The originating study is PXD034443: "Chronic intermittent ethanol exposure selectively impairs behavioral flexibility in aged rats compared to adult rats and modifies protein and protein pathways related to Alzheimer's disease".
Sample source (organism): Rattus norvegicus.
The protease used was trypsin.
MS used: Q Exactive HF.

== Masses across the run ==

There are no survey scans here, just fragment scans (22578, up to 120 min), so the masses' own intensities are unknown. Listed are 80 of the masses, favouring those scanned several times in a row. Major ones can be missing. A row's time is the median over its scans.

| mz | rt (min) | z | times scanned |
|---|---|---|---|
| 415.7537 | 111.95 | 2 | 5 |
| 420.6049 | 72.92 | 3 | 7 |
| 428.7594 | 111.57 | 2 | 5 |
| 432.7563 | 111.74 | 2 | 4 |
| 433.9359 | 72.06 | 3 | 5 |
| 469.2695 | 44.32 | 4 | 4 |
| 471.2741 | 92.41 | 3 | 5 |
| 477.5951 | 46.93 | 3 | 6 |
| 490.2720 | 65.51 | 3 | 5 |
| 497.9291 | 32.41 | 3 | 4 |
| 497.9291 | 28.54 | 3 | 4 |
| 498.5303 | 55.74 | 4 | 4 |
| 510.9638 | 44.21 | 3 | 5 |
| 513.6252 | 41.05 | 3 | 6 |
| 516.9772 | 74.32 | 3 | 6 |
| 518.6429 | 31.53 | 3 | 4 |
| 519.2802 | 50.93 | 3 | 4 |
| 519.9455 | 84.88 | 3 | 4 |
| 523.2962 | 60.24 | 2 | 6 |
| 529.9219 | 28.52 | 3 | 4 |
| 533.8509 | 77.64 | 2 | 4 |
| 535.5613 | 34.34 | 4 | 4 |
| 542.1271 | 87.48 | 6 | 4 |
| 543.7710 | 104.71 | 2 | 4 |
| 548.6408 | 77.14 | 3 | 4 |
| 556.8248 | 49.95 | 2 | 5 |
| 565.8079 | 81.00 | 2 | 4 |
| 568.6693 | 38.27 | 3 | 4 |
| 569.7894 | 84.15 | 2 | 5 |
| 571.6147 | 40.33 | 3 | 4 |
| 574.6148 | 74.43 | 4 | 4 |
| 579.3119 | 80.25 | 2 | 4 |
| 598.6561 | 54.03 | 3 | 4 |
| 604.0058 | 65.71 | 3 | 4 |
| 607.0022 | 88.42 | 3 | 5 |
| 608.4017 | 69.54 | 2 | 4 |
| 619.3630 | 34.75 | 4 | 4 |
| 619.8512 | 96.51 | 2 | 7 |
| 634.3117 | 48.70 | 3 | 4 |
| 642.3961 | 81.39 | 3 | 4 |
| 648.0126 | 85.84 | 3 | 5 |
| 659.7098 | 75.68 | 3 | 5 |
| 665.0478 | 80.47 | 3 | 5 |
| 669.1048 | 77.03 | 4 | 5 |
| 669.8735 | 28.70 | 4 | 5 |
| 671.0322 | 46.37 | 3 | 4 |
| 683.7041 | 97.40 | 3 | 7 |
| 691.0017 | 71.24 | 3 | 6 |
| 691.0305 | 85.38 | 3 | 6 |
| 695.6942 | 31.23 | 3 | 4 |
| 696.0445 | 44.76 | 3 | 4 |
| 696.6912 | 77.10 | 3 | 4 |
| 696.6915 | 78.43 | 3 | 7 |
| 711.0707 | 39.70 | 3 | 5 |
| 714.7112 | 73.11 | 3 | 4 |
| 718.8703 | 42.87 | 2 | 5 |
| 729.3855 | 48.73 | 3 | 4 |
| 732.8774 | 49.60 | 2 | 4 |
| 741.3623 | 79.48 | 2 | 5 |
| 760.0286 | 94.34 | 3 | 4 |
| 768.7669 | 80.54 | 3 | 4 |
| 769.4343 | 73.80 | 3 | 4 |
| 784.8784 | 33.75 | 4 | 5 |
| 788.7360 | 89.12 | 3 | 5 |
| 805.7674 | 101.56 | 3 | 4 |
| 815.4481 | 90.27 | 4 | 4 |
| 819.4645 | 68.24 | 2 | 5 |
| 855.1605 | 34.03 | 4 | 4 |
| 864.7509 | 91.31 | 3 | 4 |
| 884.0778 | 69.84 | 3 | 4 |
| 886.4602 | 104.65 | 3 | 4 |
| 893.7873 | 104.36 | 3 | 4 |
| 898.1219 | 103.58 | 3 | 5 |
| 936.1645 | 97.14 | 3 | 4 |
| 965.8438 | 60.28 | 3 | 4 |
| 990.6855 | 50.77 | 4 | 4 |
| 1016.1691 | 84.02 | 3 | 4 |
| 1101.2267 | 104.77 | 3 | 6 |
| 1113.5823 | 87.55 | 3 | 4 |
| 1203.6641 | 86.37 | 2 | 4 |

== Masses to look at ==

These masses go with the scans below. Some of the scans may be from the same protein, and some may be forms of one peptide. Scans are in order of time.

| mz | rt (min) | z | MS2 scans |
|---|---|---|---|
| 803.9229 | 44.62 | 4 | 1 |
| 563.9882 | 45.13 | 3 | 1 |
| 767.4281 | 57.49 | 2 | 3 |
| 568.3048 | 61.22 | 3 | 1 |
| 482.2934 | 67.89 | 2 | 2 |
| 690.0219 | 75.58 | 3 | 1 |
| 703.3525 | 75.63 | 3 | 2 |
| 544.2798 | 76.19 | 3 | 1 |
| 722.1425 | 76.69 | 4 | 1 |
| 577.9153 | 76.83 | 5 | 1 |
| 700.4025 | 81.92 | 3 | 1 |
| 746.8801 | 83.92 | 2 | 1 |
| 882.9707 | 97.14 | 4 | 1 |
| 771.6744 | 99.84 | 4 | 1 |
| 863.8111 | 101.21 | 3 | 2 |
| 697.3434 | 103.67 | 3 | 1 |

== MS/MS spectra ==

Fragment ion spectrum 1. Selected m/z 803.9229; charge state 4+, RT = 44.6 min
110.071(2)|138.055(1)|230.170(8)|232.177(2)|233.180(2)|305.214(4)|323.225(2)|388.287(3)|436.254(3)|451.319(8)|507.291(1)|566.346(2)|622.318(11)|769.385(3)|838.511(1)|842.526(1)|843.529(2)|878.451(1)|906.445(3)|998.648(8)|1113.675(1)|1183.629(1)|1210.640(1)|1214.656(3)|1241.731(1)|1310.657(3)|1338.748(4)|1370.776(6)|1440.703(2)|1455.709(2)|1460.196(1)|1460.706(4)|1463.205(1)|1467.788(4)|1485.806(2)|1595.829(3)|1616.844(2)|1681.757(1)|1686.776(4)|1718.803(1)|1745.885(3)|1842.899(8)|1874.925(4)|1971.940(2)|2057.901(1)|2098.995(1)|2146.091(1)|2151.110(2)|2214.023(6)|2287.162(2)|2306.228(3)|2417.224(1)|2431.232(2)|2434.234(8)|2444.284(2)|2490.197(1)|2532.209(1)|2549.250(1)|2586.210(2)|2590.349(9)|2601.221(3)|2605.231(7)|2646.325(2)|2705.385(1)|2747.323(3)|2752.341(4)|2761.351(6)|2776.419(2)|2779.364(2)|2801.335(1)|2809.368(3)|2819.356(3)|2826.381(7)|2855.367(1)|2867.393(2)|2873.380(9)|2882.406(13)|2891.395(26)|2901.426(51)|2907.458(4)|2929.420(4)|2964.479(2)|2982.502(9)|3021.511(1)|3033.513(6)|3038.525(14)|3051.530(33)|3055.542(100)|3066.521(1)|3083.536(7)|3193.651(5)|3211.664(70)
Possible peptides:
1) [+304.2071]-MADFHK[+304.2071]EEMDEQDK[+304.2071]DK[+304.2071]: 90%
Explained peaks: 110.07 (H immonium); 305.21 (intact tag); 436.25 (b1); 451.32 (y1); 507.29 (b2); 566.35 (y2); 622.32 (b3); 769.39 (b4); 878.45 (a5); 906.45 (b5); 998.65 (y3); 1113.68 (y4); 1241.73 (y5); 1338.75 (b6); 1370.78 (y6); 1467.79 (b7); 1485.81 (y7); 1616.84 (y8); 1745.89 (y9); 1842.90 (b10); 1874.93 (y10); 1971.94 (b11); 2444.28 (y12)

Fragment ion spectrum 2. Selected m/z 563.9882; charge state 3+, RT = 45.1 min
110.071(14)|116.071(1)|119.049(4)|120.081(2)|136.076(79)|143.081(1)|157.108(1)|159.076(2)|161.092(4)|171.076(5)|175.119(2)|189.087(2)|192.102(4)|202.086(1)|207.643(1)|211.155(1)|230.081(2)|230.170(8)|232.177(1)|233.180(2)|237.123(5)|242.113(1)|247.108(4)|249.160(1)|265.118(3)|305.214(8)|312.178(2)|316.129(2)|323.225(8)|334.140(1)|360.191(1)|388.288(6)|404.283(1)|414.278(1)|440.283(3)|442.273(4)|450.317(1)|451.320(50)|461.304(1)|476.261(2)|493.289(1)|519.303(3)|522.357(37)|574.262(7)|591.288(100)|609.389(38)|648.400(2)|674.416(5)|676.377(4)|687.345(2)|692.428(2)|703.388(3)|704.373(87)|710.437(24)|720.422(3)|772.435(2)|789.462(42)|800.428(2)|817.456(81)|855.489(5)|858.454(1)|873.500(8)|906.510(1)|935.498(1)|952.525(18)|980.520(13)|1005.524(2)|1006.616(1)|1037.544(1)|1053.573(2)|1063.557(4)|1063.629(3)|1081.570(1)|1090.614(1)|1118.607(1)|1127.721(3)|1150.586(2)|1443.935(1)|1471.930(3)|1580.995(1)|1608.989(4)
Possible peptides:
1) RVYGDIIYTSAK[+304.2071]: 99%
Explained peaks: 120.08 (b2-17^2); 136.08 (Y immonium); 159.08 (int. SA); 161.09 (int. TS-28); 171.08 (int. TS-18); 189.09 (int. TS); 237.12 (int. YT-28); 247.11 (int. YT-18); 265.12 (int. YT); 305.21 (intact tag); 451.32 (y1); 476.26 (b4); 522.36 (y2); 574.26 (b5-17); 591.29 (b5); 609.39 (y3); 676.38 (a6); 687.35 (b6-17); 692.43 (y4-18); 704.37 (b6); 710.44 (y4); 789.46 (a7); 800.43 (b7-17); 817.46 (b7); 855.49 (y5-18); 873.50 (y5); 952.53 (a8); 980.52 (b8); 1053.57 (a9); 1063.56 (b9-18); 1081.57 (b9); 1150.59 (b10-18)

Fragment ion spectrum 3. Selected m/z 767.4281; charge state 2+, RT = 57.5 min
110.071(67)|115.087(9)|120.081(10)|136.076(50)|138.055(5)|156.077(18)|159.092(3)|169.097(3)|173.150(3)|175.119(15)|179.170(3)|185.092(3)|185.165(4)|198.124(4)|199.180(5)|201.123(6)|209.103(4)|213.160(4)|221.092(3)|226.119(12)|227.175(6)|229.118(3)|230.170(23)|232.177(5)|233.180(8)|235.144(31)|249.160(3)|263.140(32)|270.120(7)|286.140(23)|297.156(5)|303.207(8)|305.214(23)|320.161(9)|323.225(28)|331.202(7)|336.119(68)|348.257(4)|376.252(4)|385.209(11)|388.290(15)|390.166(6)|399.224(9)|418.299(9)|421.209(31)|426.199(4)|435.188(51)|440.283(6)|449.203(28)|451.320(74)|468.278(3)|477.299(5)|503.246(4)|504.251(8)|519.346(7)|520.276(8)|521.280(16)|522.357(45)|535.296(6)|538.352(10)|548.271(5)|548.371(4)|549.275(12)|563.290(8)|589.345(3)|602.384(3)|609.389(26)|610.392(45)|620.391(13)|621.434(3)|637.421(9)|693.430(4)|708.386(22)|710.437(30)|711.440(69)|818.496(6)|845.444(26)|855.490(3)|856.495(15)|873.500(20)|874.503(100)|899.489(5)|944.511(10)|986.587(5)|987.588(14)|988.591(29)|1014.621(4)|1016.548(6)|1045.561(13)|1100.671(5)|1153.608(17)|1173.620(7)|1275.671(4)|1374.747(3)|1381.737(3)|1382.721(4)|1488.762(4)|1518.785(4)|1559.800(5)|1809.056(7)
Relative to scan 2, the neutral mass is about 156.10 Da lighter. Shared peaks include scan 2's y1, y2, y3, y4 and y5. Shifted by that mass: that scan's b4 to 320.16 (b3 here), b5 to 435.19 (b4 here), b6 to 548.27 (b5 here).
Possible peptides:
1) VYGDIIYTSAK[+304.2071]: 99%
Explained peaks: 136.08 (Y immonium); 235.14 (a2); 263.14 (b2); 286.14 (int. GDI); 305.21 (intact tag); 320.16 (b3); 336.12 (int. YGD); 399.22 (int. GDII); 435.19 (b4); 449.20 (int. YGDI); 451.32 (y1); 520.28 (a5); 522.36 (y2); 548.27 (b5); 609.39 (y3); 710.44 (y4); 855.49 (y5-18); 873.50 (y5); 986.59 (y6)

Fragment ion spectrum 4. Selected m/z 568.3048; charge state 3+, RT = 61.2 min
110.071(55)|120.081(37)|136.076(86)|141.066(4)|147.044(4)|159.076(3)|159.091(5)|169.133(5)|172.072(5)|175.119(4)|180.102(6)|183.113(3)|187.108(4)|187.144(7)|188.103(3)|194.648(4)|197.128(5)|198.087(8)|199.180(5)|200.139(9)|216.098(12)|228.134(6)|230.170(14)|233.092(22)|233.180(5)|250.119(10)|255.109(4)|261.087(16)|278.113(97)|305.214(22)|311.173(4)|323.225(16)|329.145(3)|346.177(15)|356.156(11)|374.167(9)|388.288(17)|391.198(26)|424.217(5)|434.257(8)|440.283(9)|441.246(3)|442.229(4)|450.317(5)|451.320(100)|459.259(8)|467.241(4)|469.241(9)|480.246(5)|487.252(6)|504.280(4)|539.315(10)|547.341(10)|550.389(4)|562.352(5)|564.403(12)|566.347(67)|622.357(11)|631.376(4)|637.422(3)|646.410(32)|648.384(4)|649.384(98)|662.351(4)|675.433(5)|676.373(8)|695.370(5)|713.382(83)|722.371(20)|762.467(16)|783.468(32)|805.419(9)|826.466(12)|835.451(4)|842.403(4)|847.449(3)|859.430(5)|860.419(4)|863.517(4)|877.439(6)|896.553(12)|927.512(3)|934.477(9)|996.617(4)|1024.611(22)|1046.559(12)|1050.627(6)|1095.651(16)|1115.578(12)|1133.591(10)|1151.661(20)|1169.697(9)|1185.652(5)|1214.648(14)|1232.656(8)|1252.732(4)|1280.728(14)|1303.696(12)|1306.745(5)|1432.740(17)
Possible peptides:
1) YNILGTNTIM[+15.9949]DK[+304.2071]: 99%
Explained peaks: 136.08 (Y immonium); 250.12 (a2); 261.09 (b2-17); 278.11 (b2); 305.21 (intact tag); 374.17 (b3-17); 391.20 (b3); 451.32 (y1); 487.25 (b4-17); 504.28 (b4); 566.35 (y2); 649.38 (y3-64); 662.35 (b6); 695.37 (y3-18); 713.38 (y3); 762.47 (y4-64); 826.47 (y4); 859.43 (b8-18); 860.42 (b8-17); 863.52 (y5-64); 877.44 (b8); 927.51 (y5)

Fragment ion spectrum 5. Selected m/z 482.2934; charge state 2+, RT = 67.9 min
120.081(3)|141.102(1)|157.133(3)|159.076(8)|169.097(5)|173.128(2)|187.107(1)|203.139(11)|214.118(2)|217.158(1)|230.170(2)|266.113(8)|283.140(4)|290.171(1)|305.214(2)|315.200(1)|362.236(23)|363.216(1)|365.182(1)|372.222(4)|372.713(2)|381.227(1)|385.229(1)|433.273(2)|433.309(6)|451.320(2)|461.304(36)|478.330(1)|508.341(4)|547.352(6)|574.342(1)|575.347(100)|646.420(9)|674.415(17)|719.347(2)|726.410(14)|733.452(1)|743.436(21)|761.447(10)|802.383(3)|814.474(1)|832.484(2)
Possible peptides:
1) [+304.2071]-GVNVSAL: 99%
Explained peaks: 159.08 (int. SA); 169.10 (int. VS-18); 187.11 (int. VS); 203.14 (y2); 214.12 (int. VN); 290.17 (y3); 305.21 (intact tag); 362.24 (b1); 433.31 (a2); 461.30 (b2); 547.35 (a3); 575.35 (b3); 646.42 (a4); 674.42 (b4); 733.45 (a5); 743.44 (b5-18); 761.45 (b5); 814.47 (b6-18); 832.48 (b6)

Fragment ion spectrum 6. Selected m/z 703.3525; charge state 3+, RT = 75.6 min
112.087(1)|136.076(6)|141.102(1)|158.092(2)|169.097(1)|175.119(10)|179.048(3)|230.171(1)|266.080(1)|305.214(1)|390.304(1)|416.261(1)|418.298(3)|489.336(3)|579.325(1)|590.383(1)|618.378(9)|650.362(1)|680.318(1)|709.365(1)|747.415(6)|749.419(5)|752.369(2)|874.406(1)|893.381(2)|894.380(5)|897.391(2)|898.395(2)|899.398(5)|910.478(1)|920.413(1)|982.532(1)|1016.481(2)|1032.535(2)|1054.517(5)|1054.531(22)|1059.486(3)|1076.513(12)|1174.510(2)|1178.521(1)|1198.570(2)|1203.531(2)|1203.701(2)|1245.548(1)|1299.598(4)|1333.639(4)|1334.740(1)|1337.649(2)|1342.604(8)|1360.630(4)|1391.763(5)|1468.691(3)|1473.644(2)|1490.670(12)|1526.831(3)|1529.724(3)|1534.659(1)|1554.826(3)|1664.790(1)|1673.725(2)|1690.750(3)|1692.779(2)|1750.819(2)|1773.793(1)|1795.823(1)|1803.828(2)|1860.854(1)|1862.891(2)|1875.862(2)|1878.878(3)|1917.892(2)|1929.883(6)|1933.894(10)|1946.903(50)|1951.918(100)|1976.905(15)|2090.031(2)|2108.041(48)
Possible peptides:
1) [+304.2071]-LAEMPADSGYPAYLGAR with a sodium ion in place of a proton (+21.982 Da) (unlocalised): 90%
Explained peaks: 112.09 (R-17 immonium); 136.08 (Y immonium); 158.09 (y1-17); 175.12 (y1); 305.21 (intact tag); 390.30 (a1); 416.26 (y4); 418.30 (b1); 489.34 (b2); 579.33 (y5); 590.38 (a3); 618.38 (b3); 650.36 (y6); 680.32 (y13^2); 747.42 (y7); 749.42 (b4); 910.48 (y8); 1054.52 (b7); 1054.53 (y10); 1174.51 (y11-17); 1198.57 (b9); 1245.55 (y12-17); 1342.60 (y13-17); 1473.64 (y14-17); 1490.67 (y14); 1529.72 (b12); 1664.79 (a13); 1673.73 (y16-17); 1690.75 (y16); 1692.78 (b13); 1862.89 (b15); 2108.04 (p)

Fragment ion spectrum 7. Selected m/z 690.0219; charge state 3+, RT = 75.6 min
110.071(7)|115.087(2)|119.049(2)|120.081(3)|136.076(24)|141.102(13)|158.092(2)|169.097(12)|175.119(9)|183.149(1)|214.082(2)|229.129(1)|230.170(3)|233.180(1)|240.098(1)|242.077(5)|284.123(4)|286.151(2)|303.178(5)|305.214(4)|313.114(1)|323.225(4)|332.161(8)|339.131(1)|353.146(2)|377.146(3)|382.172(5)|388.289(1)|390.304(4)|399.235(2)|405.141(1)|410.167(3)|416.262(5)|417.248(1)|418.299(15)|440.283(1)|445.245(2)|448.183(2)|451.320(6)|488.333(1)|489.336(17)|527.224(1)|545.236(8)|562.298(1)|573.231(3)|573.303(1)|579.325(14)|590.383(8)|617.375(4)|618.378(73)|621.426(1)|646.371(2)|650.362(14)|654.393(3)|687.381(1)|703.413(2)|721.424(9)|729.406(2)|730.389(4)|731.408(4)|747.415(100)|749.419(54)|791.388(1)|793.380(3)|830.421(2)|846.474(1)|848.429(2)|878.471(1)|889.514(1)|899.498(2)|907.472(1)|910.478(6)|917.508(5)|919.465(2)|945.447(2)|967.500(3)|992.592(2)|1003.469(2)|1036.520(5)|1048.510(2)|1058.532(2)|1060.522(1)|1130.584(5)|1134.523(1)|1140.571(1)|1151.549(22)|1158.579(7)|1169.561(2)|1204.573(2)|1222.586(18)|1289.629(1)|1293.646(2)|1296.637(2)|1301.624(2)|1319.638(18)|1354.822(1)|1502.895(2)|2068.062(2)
Compared with scan 6, this peptide measures about 39.99 Da lighter. Shared peaks include that scan's b3, b4, y1, y4, y5, y6, y7 and y8. Shifted by that mass: scan 6's b9 to 1158.58.
Possible peptides:
1) [+304.2071]-LAEMPADS[-18.0106]GYPAYLGAR: 80%
2) [+304.2071]-LAEMPAD[-18.0106]SGYPAYLGAR: 5%
The peaks do not settle the modification site.
Explained peaks for the first candidate: 136.08 (Y immonium); 141.10 (int. PA-28); 158.09 (y1-17); 169.10 (int. PA); 175.12 (y1); 229.13 (y2-17); 242.08 (int. DS[-18.0106]G); 284.12 (int. PAD); 286.15 (y3-17); 303.18 (y3); 305.21 (intact tag); 313.11 (int. ADS[-18.0106]G); 332.16 (int. YPA); 353.15 (int. PADS[-18.0106]); 390.30 (a1); 399.24 (y4-17); 405.14 (int. DS[-18.0106]GY); 410.17 (int. PADS[-18.0106]G); 416.26 (y4); 418.30 (b1); 445.25 (int. PAYL); 489.34 (b2); 562.30 (y5-17); 573.23 (int. PADS[-18.0106]GY); 573.30 (int. PAYLGA); 579.33 (y5); 590.38 (a3); 618.38 (b3); 650.36 (y6); 721.42 (a4); 730.39 (y7-17); 731.41 (b4-18); 747.42 (y7); 749.42 (b4); 846.47 (b5); 889.51 (a6); 899.50 (b6-18); 910.48 (y8); 917.51 (b6); 967.50 (y9); 1036.52 (y10); 1130.58 (a9); 1134.52 (y11-17); 1140.57 (b9-18); 1151.55 (y11); 1158.58 (b9); 1204.57 (y12-18); 1222.59 (y12); 1301.62 (y13-18); 1319.64 (y13); 2068.06 (p)

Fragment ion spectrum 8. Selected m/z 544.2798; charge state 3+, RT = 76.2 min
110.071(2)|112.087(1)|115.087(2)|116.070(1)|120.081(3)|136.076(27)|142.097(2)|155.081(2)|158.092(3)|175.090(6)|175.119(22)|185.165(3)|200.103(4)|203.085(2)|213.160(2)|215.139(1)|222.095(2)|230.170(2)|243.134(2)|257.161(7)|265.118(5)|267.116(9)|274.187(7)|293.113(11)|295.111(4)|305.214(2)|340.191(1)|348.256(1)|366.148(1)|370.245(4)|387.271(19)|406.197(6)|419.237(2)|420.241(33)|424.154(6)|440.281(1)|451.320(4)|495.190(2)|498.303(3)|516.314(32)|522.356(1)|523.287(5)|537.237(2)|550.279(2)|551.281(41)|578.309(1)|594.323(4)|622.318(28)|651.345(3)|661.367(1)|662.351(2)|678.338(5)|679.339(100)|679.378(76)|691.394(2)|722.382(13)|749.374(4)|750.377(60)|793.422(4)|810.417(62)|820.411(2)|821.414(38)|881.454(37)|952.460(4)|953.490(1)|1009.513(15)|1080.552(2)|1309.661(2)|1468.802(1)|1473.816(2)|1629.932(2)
Possible peptides:
1) [+304.2071]-DMAGAAMYELVR: 99%
Explained peaks: 112.09 (R-17 immonium); 136.08 (Y immonium); 158.09 (y1-17); 175.09 (int. MA-28); 175.12 (y1); 185.17 (int. LV-28); 200.10 (int. AGA); 203.09 (int. MA); 213.16 (int. LV); 215.14 (int. EL-28); 243.13 (int. EL); 257.16 (y2-17); 265.12 (int. YE-28); 267.12 (int. MY-28); 274.19 (y2); 293.11 (int. YE); 295.11 (int. MY); 305.21 (intact tag); 340.19 (y5^2); 366.15 (int. AMY); 370.25 (y3-17); 387.27 (y3); 406.20 (int. YEL); 420.24 (b1); 424.15 (int. MYE); 495.19 (int. AMYE); 498.30 (y4-18); 516.31 (y4); 523.29 (a2); 537.24 (int. MYEL); 551.28 (b2); 594.32 (a3); 622.32 (b3); 651.35 (a4); 661.37 (y5-18); 662.35 (y5-17); 679.34 (b4); 679.38 (y5); 722.38 (a5); 750.38 (b5); 793.42 (a6); 810.42 (y6); 821.41 (b6); 881.45 (y7); 952.46 (b7); 1009.51 (y9); 1080.55 (y10)

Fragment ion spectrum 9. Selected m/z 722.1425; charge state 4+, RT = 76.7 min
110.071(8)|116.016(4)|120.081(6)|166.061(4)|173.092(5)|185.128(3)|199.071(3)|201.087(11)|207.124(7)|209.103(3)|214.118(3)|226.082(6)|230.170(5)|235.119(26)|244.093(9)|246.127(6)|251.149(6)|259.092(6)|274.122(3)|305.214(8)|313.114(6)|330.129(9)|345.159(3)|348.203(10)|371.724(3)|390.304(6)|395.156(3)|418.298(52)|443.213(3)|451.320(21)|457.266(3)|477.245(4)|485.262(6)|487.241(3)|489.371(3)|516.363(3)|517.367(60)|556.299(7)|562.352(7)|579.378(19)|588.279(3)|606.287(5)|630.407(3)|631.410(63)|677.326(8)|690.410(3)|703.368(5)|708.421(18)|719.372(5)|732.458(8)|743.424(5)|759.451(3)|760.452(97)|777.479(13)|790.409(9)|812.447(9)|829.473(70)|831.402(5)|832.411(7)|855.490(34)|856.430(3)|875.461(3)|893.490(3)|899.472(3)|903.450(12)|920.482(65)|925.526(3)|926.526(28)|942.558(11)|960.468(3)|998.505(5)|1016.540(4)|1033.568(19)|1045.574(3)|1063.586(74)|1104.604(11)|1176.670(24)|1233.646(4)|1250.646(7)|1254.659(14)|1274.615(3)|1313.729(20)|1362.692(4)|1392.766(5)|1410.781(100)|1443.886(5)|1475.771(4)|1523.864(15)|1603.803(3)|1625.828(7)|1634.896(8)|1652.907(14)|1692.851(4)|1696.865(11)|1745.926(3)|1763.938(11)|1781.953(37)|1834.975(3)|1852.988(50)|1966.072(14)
Possible peptides:
1) [+304.2071]-LVNEC[+57.0215]LAEELPHIHAFEQK[+304.2071]: 99%
Explained peaks: 110.07 (H immonium); 120.08 (F immonium); 173.09 (int. AE-28); 185.13 (int. LA); 201.09 (int. AE); 207.12 (int. PH-28); 209.10 (int. HA); 214.12 (int. VN); 226.08 (int. NE-18); 235.12 (int. PH); 244.09 (int. NE); 246.13 (int. C[+57.0215]L-28); 251.15 (int. HI); 259.09 (int. EE); 274.12 (int. C[+57.0215]L); 305.21 (intact tag); 330.13 (int. AEE); 345.16 (int. C[+57.0215]LA); 348.20 (int. LPH); 390.30 (a1); 418.30 (b1); 443.21 (int. LAEE); 451.32 (y1); 477.25 (int. ELPH); 485.26 (int. PHIH); 489.37 (a2); 517.37 (b2); 556.30 (int. PHIHA); 562.35 (y2-17); 579.38 (y2); 631.41 (b3); 690.41 (y3-18); 703.37 (int. PHIHAF); 708.42 (y3); 732.46 (a4); 743.42 (b4-17); 760.45 (b4); 855.49 (y4); 903.45 (b5-17); 920.48 (b5); 926.53 (y5); 1016.54 (b6-17); 1033.57 (b6); 1045.57 (y6-18); 1063.59 (y6); 1104.60 (b7); 1176.67 (y7); 1233.65 (b8); 1313.73 (y8); 1362.69 (b9); 1392.77 (y9-18); 1410.78 (y9); 1475.77 (b10); 1523.86 (y10); 1634.90 (y11-18); 1652.91 (y11); 1692.85 (b12-17); 1763.94 (y12-18); 1781.95 (y12); 1834.98 (y13-18); 1852.99 (y13); 1966.07 (y14)

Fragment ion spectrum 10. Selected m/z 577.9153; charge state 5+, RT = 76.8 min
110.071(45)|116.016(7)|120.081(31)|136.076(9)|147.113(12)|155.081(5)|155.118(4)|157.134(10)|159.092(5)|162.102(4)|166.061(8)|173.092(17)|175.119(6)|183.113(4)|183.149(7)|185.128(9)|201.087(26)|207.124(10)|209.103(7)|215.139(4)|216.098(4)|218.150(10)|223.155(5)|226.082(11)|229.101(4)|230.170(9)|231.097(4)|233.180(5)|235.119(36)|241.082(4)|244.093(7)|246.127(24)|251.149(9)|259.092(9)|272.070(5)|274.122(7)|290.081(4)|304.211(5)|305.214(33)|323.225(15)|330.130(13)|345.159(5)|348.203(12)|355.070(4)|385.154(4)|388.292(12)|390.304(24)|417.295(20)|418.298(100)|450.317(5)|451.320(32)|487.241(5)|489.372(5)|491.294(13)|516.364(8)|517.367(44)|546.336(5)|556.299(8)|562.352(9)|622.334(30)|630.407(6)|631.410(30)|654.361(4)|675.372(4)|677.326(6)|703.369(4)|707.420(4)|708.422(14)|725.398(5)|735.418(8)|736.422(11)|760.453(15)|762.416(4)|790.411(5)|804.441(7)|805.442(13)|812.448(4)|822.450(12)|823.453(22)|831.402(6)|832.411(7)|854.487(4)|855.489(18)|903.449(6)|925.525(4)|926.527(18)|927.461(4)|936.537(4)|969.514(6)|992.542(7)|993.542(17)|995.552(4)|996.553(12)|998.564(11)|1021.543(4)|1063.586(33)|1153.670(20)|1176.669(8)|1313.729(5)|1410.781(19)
Same neutral mass as scan 9, in a different charge state and at about the same time. The peaks in common include that scan's y1, y3, y4, y5, y6, y7, y8 and y9.
Possible peptides:
1) [+304.2071]-LVNEC[+57.0215]LAEELPHIHAFEQK[+304.2071]: 99%
Explained peaks: 110.07 (H immonium); 120.08 (F immonium); 305.21 (intact tag); 330.13 (int. AEE); 345.16 (int. C[+57.0215]LA); 348.20 (int. LPH); 390.30 (a1); 418.30 (b1); 451.32 (y1); 489.37 (a2); 517.37 (b2); 556.30 (int. PHIHA); 562.35 (y2-17); 631.41 (b3); 703.37 (int. PHIHAF); 708.42 (y3); 760.45 (b4); 855.49 (y4); 903.45 (b5-17); 926.53 (y5); 1063.59 (y6); 1176.67 (y7); 1313.73 (y8); 1410.78 (y9)

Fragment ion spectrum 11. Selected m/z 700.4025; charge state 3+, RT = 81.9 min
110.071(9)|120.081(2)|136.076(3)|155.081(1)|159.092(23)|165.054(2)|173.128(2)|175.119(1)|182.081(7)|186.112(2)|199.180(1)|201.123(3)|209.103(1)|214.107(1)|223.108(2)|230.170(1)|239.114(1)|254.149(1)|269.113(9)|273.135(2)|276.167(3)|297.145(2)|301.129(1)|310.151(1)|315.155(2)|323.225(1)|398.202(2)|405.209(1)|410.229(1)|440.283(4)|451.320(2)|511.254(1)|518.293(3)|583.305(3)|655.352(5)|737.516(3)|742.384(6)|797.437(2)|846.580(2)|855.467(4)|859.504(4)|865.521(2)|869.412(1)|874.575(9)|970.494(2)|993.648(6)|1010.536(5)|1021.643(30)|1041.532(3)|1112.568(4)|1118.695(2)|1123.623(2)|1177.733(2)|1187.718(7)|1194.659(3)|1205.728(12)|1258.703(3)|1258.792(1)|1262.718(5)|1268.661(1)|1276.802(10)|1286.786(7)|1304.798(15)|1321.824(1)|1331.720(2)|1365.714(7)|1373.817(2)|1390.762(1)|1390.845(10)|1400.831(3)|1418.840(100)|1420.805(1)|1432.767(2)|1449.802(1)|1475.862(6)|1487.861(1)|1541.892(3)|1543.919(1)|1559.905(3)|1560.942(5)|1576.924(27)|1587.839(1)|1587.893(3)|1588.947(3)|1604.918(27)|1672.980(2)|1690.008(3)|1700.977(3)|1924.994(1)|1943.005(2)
Possible peptides:
1) [+304.2071]-K[+304.2071]HFPSVNWLISY: 99%
Explained peaks: 110.07 (H immonium); 120.08 (F immonium); 136.08 (Y immonium); 159.09 (W immonium); 173.13 (int. IS-28); 182.08 (y1); 201.12 (int. IS); 269.11 (y2); 273.14 (int. NW-28); 301.13 (int. NW); 398.20 (int. PSVN); 737.52 (b1); 846.58 (a2); 859.50 (b9^2); 874.58 (b2); 993.65 (a3); 1021.64 (b3); 1118.70 (b4); 1177.73 (a5); 1187.72 (b5-18); 1205.73 (b5); 1276.80 (a6); 1286.79 (b6-18); 1304.80 (b6); 1390.85 (a7); 1400.83 (b7-18); 1418.84 (b7); 1576.92 (a8); 1587.89 (b8-17); 1604.92 (b8); 1700.98 (b9-17)

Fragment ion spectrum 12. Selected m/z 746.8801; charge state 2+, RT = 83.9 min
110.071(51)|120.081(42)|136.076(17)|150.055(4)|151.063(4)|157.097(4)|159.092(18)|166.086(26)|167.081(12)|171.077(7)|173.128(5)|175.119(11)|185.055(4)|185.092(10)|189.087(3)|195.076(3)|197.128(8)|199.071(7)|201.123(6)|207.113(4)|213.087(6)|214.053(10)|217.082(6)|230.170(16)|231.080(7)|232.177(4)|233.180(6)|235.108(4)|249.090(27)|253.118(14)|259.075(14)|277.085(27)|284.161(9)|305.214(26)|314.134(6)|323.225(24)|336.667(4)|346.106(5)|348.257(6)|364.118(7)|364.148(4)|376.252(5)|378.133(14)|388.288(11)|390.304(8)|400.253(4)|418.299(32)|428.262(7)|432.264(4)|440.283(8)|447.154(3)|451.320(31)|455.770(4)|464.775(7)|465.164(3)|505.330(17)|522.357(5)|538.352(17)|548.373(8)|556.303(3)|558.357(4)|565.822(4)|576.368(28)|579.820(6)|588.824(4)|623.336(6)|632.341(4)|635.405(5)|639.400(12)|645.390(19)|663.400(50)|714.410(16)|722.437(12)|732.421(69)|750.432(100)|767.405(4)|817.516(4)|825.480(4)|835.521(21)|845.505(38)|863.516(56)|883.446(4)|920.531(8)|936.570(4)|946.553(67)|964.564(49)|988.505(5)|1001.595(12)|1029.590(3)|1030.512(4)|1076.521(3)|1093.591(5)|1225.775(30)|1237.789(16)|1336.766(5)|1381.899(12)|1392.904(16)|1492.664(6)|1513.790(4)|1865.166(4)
Possible peptides:
1) [+304.2071]-LSASSLTM[+15.9949]ESF: 99%
Explained peaks: 120.08 (F immonium); 166.09 (y1); 173.13 (int. SL-28); 189.09 (int. ES-28); 199.07 (int. ES-18); 201.12 (int. SL); 217.08 (int. ES); 231.08 (int. TM[+15.9949]-18); 235.11 (y2-18); 249.09 (int. TM[+15.9949]); 253.12 (y2); 259.08 (int. M[+15.9949]E-18); 277.09 (int. M[+15.9949]E); 305.21 (intact tag); 346.11 (int. M[+15.9949]ES-18); 364.12 (int. M[+15.9949]ES); 364.15 (y3-18); 378.13 (int. TM[+15.9949]E); 390.30 (a1); 418.30 (b1); 465.16 (int. TM[+15.9949]ES); 505.33 (b2); 548.37 (a3); 558.36 (b3-18); 576.37 (b3); 635.41 (a4); 645.39 (b4-18); 663.40 (b4); 722.44 (a5); 732.42 (b5-18); 750.43 (b5); 835.52 (a6); 845.51 (b6-18); 863.52 (b6); 936.57 (a7); 946.55 (b7-18); 964.56 (b7); 1093.59 (b8-18)

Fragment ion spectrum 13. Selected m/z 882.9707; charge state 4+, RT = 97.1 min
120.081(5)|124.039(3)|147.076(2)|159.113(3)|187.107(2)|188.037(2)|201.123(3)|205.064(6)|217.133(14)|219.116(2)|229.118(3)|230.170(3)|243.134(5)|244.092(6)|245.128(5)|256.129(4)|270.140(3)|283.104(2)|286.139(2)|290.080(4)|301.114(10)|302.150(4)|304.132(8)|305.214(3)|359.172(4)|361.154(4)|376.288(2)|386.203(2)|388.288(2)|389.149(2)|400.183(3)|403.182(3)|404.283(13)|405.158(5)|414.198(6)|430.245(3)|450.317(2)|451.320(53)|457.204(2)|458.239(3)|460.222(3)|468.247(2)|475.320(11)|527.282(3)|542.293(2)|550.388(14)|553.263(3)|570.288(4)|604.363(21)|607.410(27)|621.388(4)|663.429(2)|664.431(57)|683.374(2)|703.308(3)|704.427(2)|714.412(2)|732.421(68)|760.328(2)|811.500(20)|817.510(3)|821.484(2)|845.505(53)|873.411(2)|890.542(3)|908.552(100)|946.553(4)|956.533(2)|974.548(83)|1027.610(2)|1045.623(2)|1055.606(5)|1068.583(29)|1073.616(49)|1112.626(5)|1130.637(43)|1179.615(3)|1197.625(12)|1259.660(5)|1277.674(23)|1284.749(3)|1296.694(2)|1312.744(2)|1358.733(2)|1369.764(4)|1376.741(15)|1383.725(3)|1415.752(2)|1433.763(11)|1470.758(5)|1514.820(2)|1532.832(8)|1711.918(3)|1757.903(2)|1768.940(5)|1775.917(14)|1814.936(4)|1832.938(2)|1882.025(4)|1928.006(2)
Possible peptides:
1) [+304.2071]-VAEQLEVGM[+15.9949]VGVNEGLISSVEC[+57.0215]PFGGVK[+304.2071]: 99%
Explained peaks: 120.08 (F immonium); 159.11 (int. SV-28); 187.11 (int. SV); 201.12 (int. IS); 205.06 (int. GM[+15.9949]); 217.13 (int. PF-28); 229.12 (int. EV); 243.13 (int. LE); 244.09 (int. NE); 245.13 (int. PF); 283.10 (int. NEG-18); 286.14 (int. EVG); 290.08 (int. EC[+57.0215]); 301.11 (int. NEG); 302.15 (int. PFG); 304.13 (int. VGM[+15.9949]); 305.21 (intact tag); 359.17 (int. PFGG); 361.15 (int. GM[+15.9949]VG); 376.29 (a1); 389.15 (int. VEC[+57.0215]); 400.18 (int. GVNE); 403.18 (int. SSVE); 404.28 (b1); 405.16 (int. C[+57.0215]PF); 414.20 (int. NEGL); 451.32 (y1); 458.24 (int. PFGGV); 475.32 (b2); 550.39 (y2); 604.36 (b3); 607.41 (y3); 664.43 (y4); 704.43 (a4); 714.41 (b4-18); 732.42 (b4); 811.50 (y5); 817.51 (a5); 845.51 (b5); 908.55 (y6); 946.55 (a6); 956.53 (b6-18); 974.55 (b6); 1045.62 (a7); 1055.61 (b7-18); 1068.58 (y7); 1073.62 (b7); 1112.63 (b8-18); 1130.64 (b8); 1179.62 (y8-18); 1197.63 (y8); 1259.66 (b9-18); 1277.67 (b9); 1296.69 (y9); 1312.74 (b10-64); 1358.73 (b10-18); 1369.76 (b11-64); 1376.74 (b10); 1383.73 (y10); 1415.75 (b11-18); 1433.76 (b11); 1470.76 (y11); 1514.82 (b12-18); 1532.83 (b12); 1711.92 (b14-64); 1757.90 (b14-18); 1768.94 (b15-64); 1775.92 (b14); 1814.94 (b15-18); 1832.94 (b15); 1882.03 (b16-64); 1928.01 (b16-18)

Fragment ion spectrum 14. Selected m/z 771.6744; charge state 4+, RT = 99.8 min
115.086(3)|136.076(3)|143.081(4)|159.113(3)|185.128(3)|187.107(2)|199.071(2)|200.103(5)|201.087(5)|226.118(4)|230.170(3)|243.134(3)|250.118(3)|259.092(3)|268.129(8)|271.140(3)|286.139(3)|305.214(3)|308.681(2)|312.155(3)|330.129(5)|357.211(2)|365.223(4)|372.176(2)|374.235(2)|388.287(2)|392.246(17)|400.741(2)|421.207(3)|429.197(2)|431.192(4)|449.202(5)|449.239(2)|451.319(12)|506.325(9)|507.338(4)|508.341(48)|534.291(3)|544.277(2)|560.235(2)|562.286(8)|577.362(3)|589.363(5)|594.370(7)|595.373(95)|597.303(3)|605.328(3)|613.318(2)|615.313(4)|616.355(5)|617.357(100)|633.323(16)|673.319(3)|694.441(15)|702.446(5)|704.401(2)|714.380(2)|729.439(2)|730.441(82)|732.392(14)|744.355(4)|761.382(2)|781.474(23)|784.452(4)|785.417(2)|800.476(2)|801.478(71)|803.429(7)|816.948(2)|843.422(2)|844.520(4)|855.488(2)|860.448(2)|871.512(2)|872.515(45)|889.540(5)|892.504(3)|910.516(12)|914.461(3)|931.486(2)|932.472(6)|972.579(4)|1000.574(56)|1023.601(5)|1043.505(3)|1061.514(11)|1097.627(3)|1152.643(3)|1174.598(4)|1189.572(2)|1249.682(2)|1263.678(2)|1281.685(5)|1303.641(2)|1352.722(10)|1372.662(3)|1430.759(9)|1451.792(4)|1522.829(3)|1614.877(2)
Possible peptides:
1) [+304.2071]-SPQLAAQPSTYLAVAEELESVSGK[+304.2071]: 99%
Explained peaks: 115.09 (int. AA-28); 136.08 (Y immonium); 143.08 (int. AA); 159.11 (int. SV-28); 185.13 (int. LA); 187.11 (int. SV); 200.10 (int. AQ); 201.09 (int. AE); 226.12 (int. PQ); 243.13 (int. EL); 259.09 (int. EE); 268.13 (int. PST-18); 271.14 (int. AAQ); 286.14 (int. PST); 305.21 (intact tag); 330.13 (int. AEE); 372.18 (int. EEL); 392.25 (b1); 429.20 (int. VAEE); 449.20 (int. PSTY); 449.24 (int. TYLA); 451.32 (y1); 508.34 (y2); 562.29 (int. PSTYL); 577.36 (y3-18); 589.36 (a3); 595.37 (y3); 617.36 (b3); 633.32 (int. PSTYLA); 694.44 (y4); 702.45 (a4); 730.44 (b4); 781.47 (y5); 784.45 (b5-17); 801.48 (b5); 844.52 (a6); 855.49 (b6-17); 872.52 (b6); 892.50 (y6-18); 910.52 (y6); 972.58 (a7); 1000.57 (b7); 1023.60 (y7); 1097.63 (b8); 1152.64 (y8); 1263.68 (y9-18); 1281.69 (y9); 1352.72 (y10); 1430.76 (b11-18); 1451.79 (y11); 1522.83 (y12); 1614.88 (b13-18)

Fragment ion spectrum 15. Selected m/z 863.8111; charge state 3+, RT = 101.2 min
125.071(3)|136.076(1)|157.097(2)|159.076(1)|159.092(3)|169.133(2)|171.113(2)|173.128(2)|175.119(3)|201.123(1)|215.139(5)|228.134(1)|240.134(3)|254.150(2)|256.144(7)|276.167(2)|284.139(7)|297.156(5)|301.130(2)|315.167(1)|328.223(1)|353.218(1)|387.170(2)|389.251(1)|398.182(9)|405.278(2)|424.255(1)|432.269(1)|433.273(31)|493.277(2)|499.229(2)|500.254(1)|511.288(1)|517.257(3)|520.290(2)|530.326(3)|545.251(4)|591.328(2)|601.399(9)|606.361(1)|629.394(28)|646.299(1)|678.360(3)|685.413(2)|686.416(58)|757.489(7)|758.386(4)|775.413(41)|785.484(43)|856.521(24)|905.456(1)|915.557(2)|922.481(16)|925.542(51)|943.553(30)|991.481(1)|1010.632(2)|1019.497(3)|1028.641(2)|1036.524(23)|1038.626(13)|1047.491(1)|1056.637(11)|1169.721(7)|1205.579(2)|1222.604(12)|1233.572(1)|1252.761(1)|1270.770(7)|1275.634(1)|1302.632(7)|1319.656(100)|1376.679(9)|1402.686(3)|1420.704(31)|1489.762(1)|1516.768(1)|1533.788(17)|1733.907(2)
Possible peptides:
1) [+304.2071]-QPVGVASIITPWNFPSAMITR: 99%
Explained peaks: 157.10 (int. VG); 159.08 (int. AS); 159.09 (W immonium); 171.11 (int. VA); 173.13 (int. SI-28); 175.12 (y1); 201.12 (int. SI); 215.14 (int. IT); 228.13 (int. GVA); 254.15 (int. PVG); 256.14 (int. PW-28); 276.17 (y2); 284.14 (int. PW); 301.13 (int. WN); 315.17 (int. GVAS); 328.22 (int. IIT); 353.22 (int. PVGV); 387.17 (int. PSAM); 389.25 (y3); 398.18 (int. PWN); 405.28 (a1); 424.26 (int. PVGVA); 433.27 (b1); 499.23 (int. TPWN); 500.25 (int. PSAMI); 511.29 (int. PVGVAS); 520.29 (y4); 530.33 (b2); 545.25 (int. PWNF); 591.33 (y5); 601.40 (a3); 629.39 (b3); 678.36 (y6); 686.42 (b4); 757.49 (a5); 758.39 (y7-17); 775.41 (y7); 785.48 (b5); 856.52 (b6); 905.46 (y8-17); 915.56 (a7); 922.48 (y8); 925.54 (b7-18); 943.55 (b7); 1019.50 (y9-17); 1028.64 (a8); 1036.52 (y9); 1038.63 (b8-18); 1056.64 (b8); 1169.72 (b9); 1205.58 (y10-17); 1222.60 (y10); 1252.76 (b10-18); 1270.77 (b10); 1302.63 (y11-17); 1319.66 (y11); 1402.69 (y12-18); 1420.70 (y12); 1516.77 (y13-17); 1533.79 (y13); 1733.91 (y15)

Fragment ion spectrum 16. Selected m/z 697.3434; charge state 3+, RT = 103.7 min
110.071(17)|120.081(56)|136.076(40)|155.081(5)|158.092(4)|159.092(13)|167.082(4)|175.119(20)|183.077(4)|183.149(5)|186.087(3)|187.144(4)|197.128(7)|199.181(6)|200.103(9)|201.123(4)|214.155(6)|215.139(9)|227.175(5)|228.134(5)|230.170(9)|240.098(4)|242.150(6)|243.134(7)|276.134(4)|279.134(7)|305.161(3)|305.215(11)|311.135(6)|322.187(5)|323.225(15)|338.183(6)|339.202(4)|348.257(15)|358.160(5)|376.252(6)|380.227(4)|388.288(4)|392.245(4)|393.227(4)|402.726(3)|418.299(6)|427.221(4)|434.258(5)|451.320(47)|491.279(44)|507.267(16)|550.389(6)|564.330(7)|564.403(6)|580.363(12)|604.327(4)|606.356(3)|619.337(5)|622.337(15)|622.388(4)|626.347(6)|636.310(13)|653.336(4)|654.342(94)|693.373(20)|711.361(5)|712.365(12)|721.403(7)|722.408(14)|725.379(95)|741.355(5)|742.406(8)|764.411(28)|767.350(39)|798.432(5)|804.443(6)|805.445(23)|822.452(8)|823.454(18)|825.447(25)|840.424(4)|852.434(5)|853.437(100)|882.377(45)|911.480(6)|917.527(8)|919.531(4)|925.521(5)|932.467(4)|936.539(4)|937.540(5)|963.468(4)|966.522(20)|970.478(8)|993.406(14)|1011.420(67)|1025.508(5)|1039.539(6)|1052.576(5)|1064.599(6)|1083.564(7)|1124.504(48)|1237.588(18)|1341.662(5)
Possible peptides:
1) [+304.2071]-ADYAQLLEDMQ[+0.9840]NAFR: 90%
2) [+304.2071]-ADYAQLLEDMQN[+0.9840]AFR: 5%
The peaks do not settle the modification site.
Explained peaks for the first candidate: 120.08 (F immonium); 136.08 (Y immonium); 158.09 (y1-17); 175.12 (y1); 186.09 (int. NA); 199.18 (int. LL-28); 200.10 (int. AQ); 214.16 (int. QL-28); 215.14 (int. LE-28); 227.18 (int. LL); 242.15 (int. QL); 243.13 (int. LE); 305.16 (y2-17); 305.22 (intact tag); 322.19 (y2); 348.26 (a1); 358.16 (int. LED); 376.25 (b1); 393.23 (y3); 491.28 (b2); 507.27 (y4); 626.35 (a3); 636.31 (y5); 654.34 (b3); 725.38 (b4); 767.35 (y6); 825.45 (a5); 853.44 (b5); 882.38 (y7); 966.52 (b6); 993.41 (y8-18); 1011.42 (y8); 1124.50 (y9); 1237.59 (y10)

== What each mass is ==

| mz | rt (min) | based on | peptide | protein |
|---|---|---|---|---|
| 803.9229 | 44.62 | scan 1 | [+304.2071]-MADFHK[+304.2071]EEMDEQDK[+304.2071]DK[+304.2071] | Thrap3 |
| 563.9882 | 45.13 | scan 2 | RVYGDIIYTSAK[+304.2071] | Aldh5a1 |
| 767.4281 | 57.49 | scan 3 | VYGDIIYTSAK[+304.2071] | Aldh5a1 |
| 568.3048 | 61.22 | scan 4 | YNILGTNTIM[+15.9949]DK[+304.2071] | Hnrnpu |
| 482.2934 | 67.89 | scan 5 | [+304.2071]-GVNVSAL | Atp6v1a |
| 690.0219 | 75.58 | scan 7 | [+304.2071]-LAEMPADS[-18.0106]GYPAYLGAR (site uncertain) | Atp6v1a |
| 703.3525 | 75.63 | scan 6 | [+304.2071]-LAEMPADSGYPAYLGAR with a sodium ion in place of a proton (+21.982 Da); the site is not settled | Atp6v1a |
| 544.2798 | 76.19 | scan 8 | [+304.2071]-DMAGAAMYELVR | Atp6v1a |
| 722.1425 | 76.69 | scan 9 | [+304.2071]-LVNEC[+57.0215]LAEELPHIHAFEQK[+304.2071] | Bola2 |
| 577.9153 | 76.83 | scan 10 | [+304.2071]-LVNEC[+57.0215]LAEELPHIHAFEQK[+304.2071] | Bola2 |
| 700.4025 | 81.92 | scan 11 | [+304.2071]-K[+304.2071]HFPSVNWLISY | Atp6v1a |
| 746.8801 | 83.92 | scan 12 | [+304.2071]-LSASSLTM[+15.9949]ESF | Hnrnpu |
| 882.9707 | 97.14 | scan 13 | [+304.2071]-VAEQLEVGM[+15.9949]VGVNEGLISSVEC[+57.0215]PFGGVK[+304.2071] | Aldh5a1 |
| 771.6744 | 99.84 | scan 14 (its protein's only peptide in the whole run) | [+304.2071]-SPQLAAQPSTYLAVAEELESVSGK[+304.2071] | Rdh13 (rests on one peptide) |
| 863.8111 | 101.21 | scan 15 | [+304.2071]-QPVGVASIITPWNFPSAMITR | Aldh5a1 |
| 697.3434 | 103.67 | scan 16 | [+304.2071]-ADYAQLLEDMQ[+0.9840]NAFR (site uncertain) | Atp6v1a |

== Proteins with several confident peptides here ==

- Scans 2, 3, 13 and 15: 4 peptides of Succinate-semialdehyde dehydrogenase, mitochondrial (Aldh5a1, P51650). These scans cover residues 161-172, 181-201 and 469-496 of its 523 residues.
- Scans 4 and 12: 2 peptides of Heterogeneous nuclear ribonucleoprotein U (Hnrnpu, Q6IMY8). These scans cover residues 280-290 and 499-510 of its 798 residues.
- Scans 5, 6, 7, 8, 11 and 16: 5 peptides of V-type proton ATPase catalytic subunit A (Atp6v1a, A0A1W2Q641). These scans cover residues 79-90, 167-173, 411-427, 489-500 and 645-659 of its 663 residues.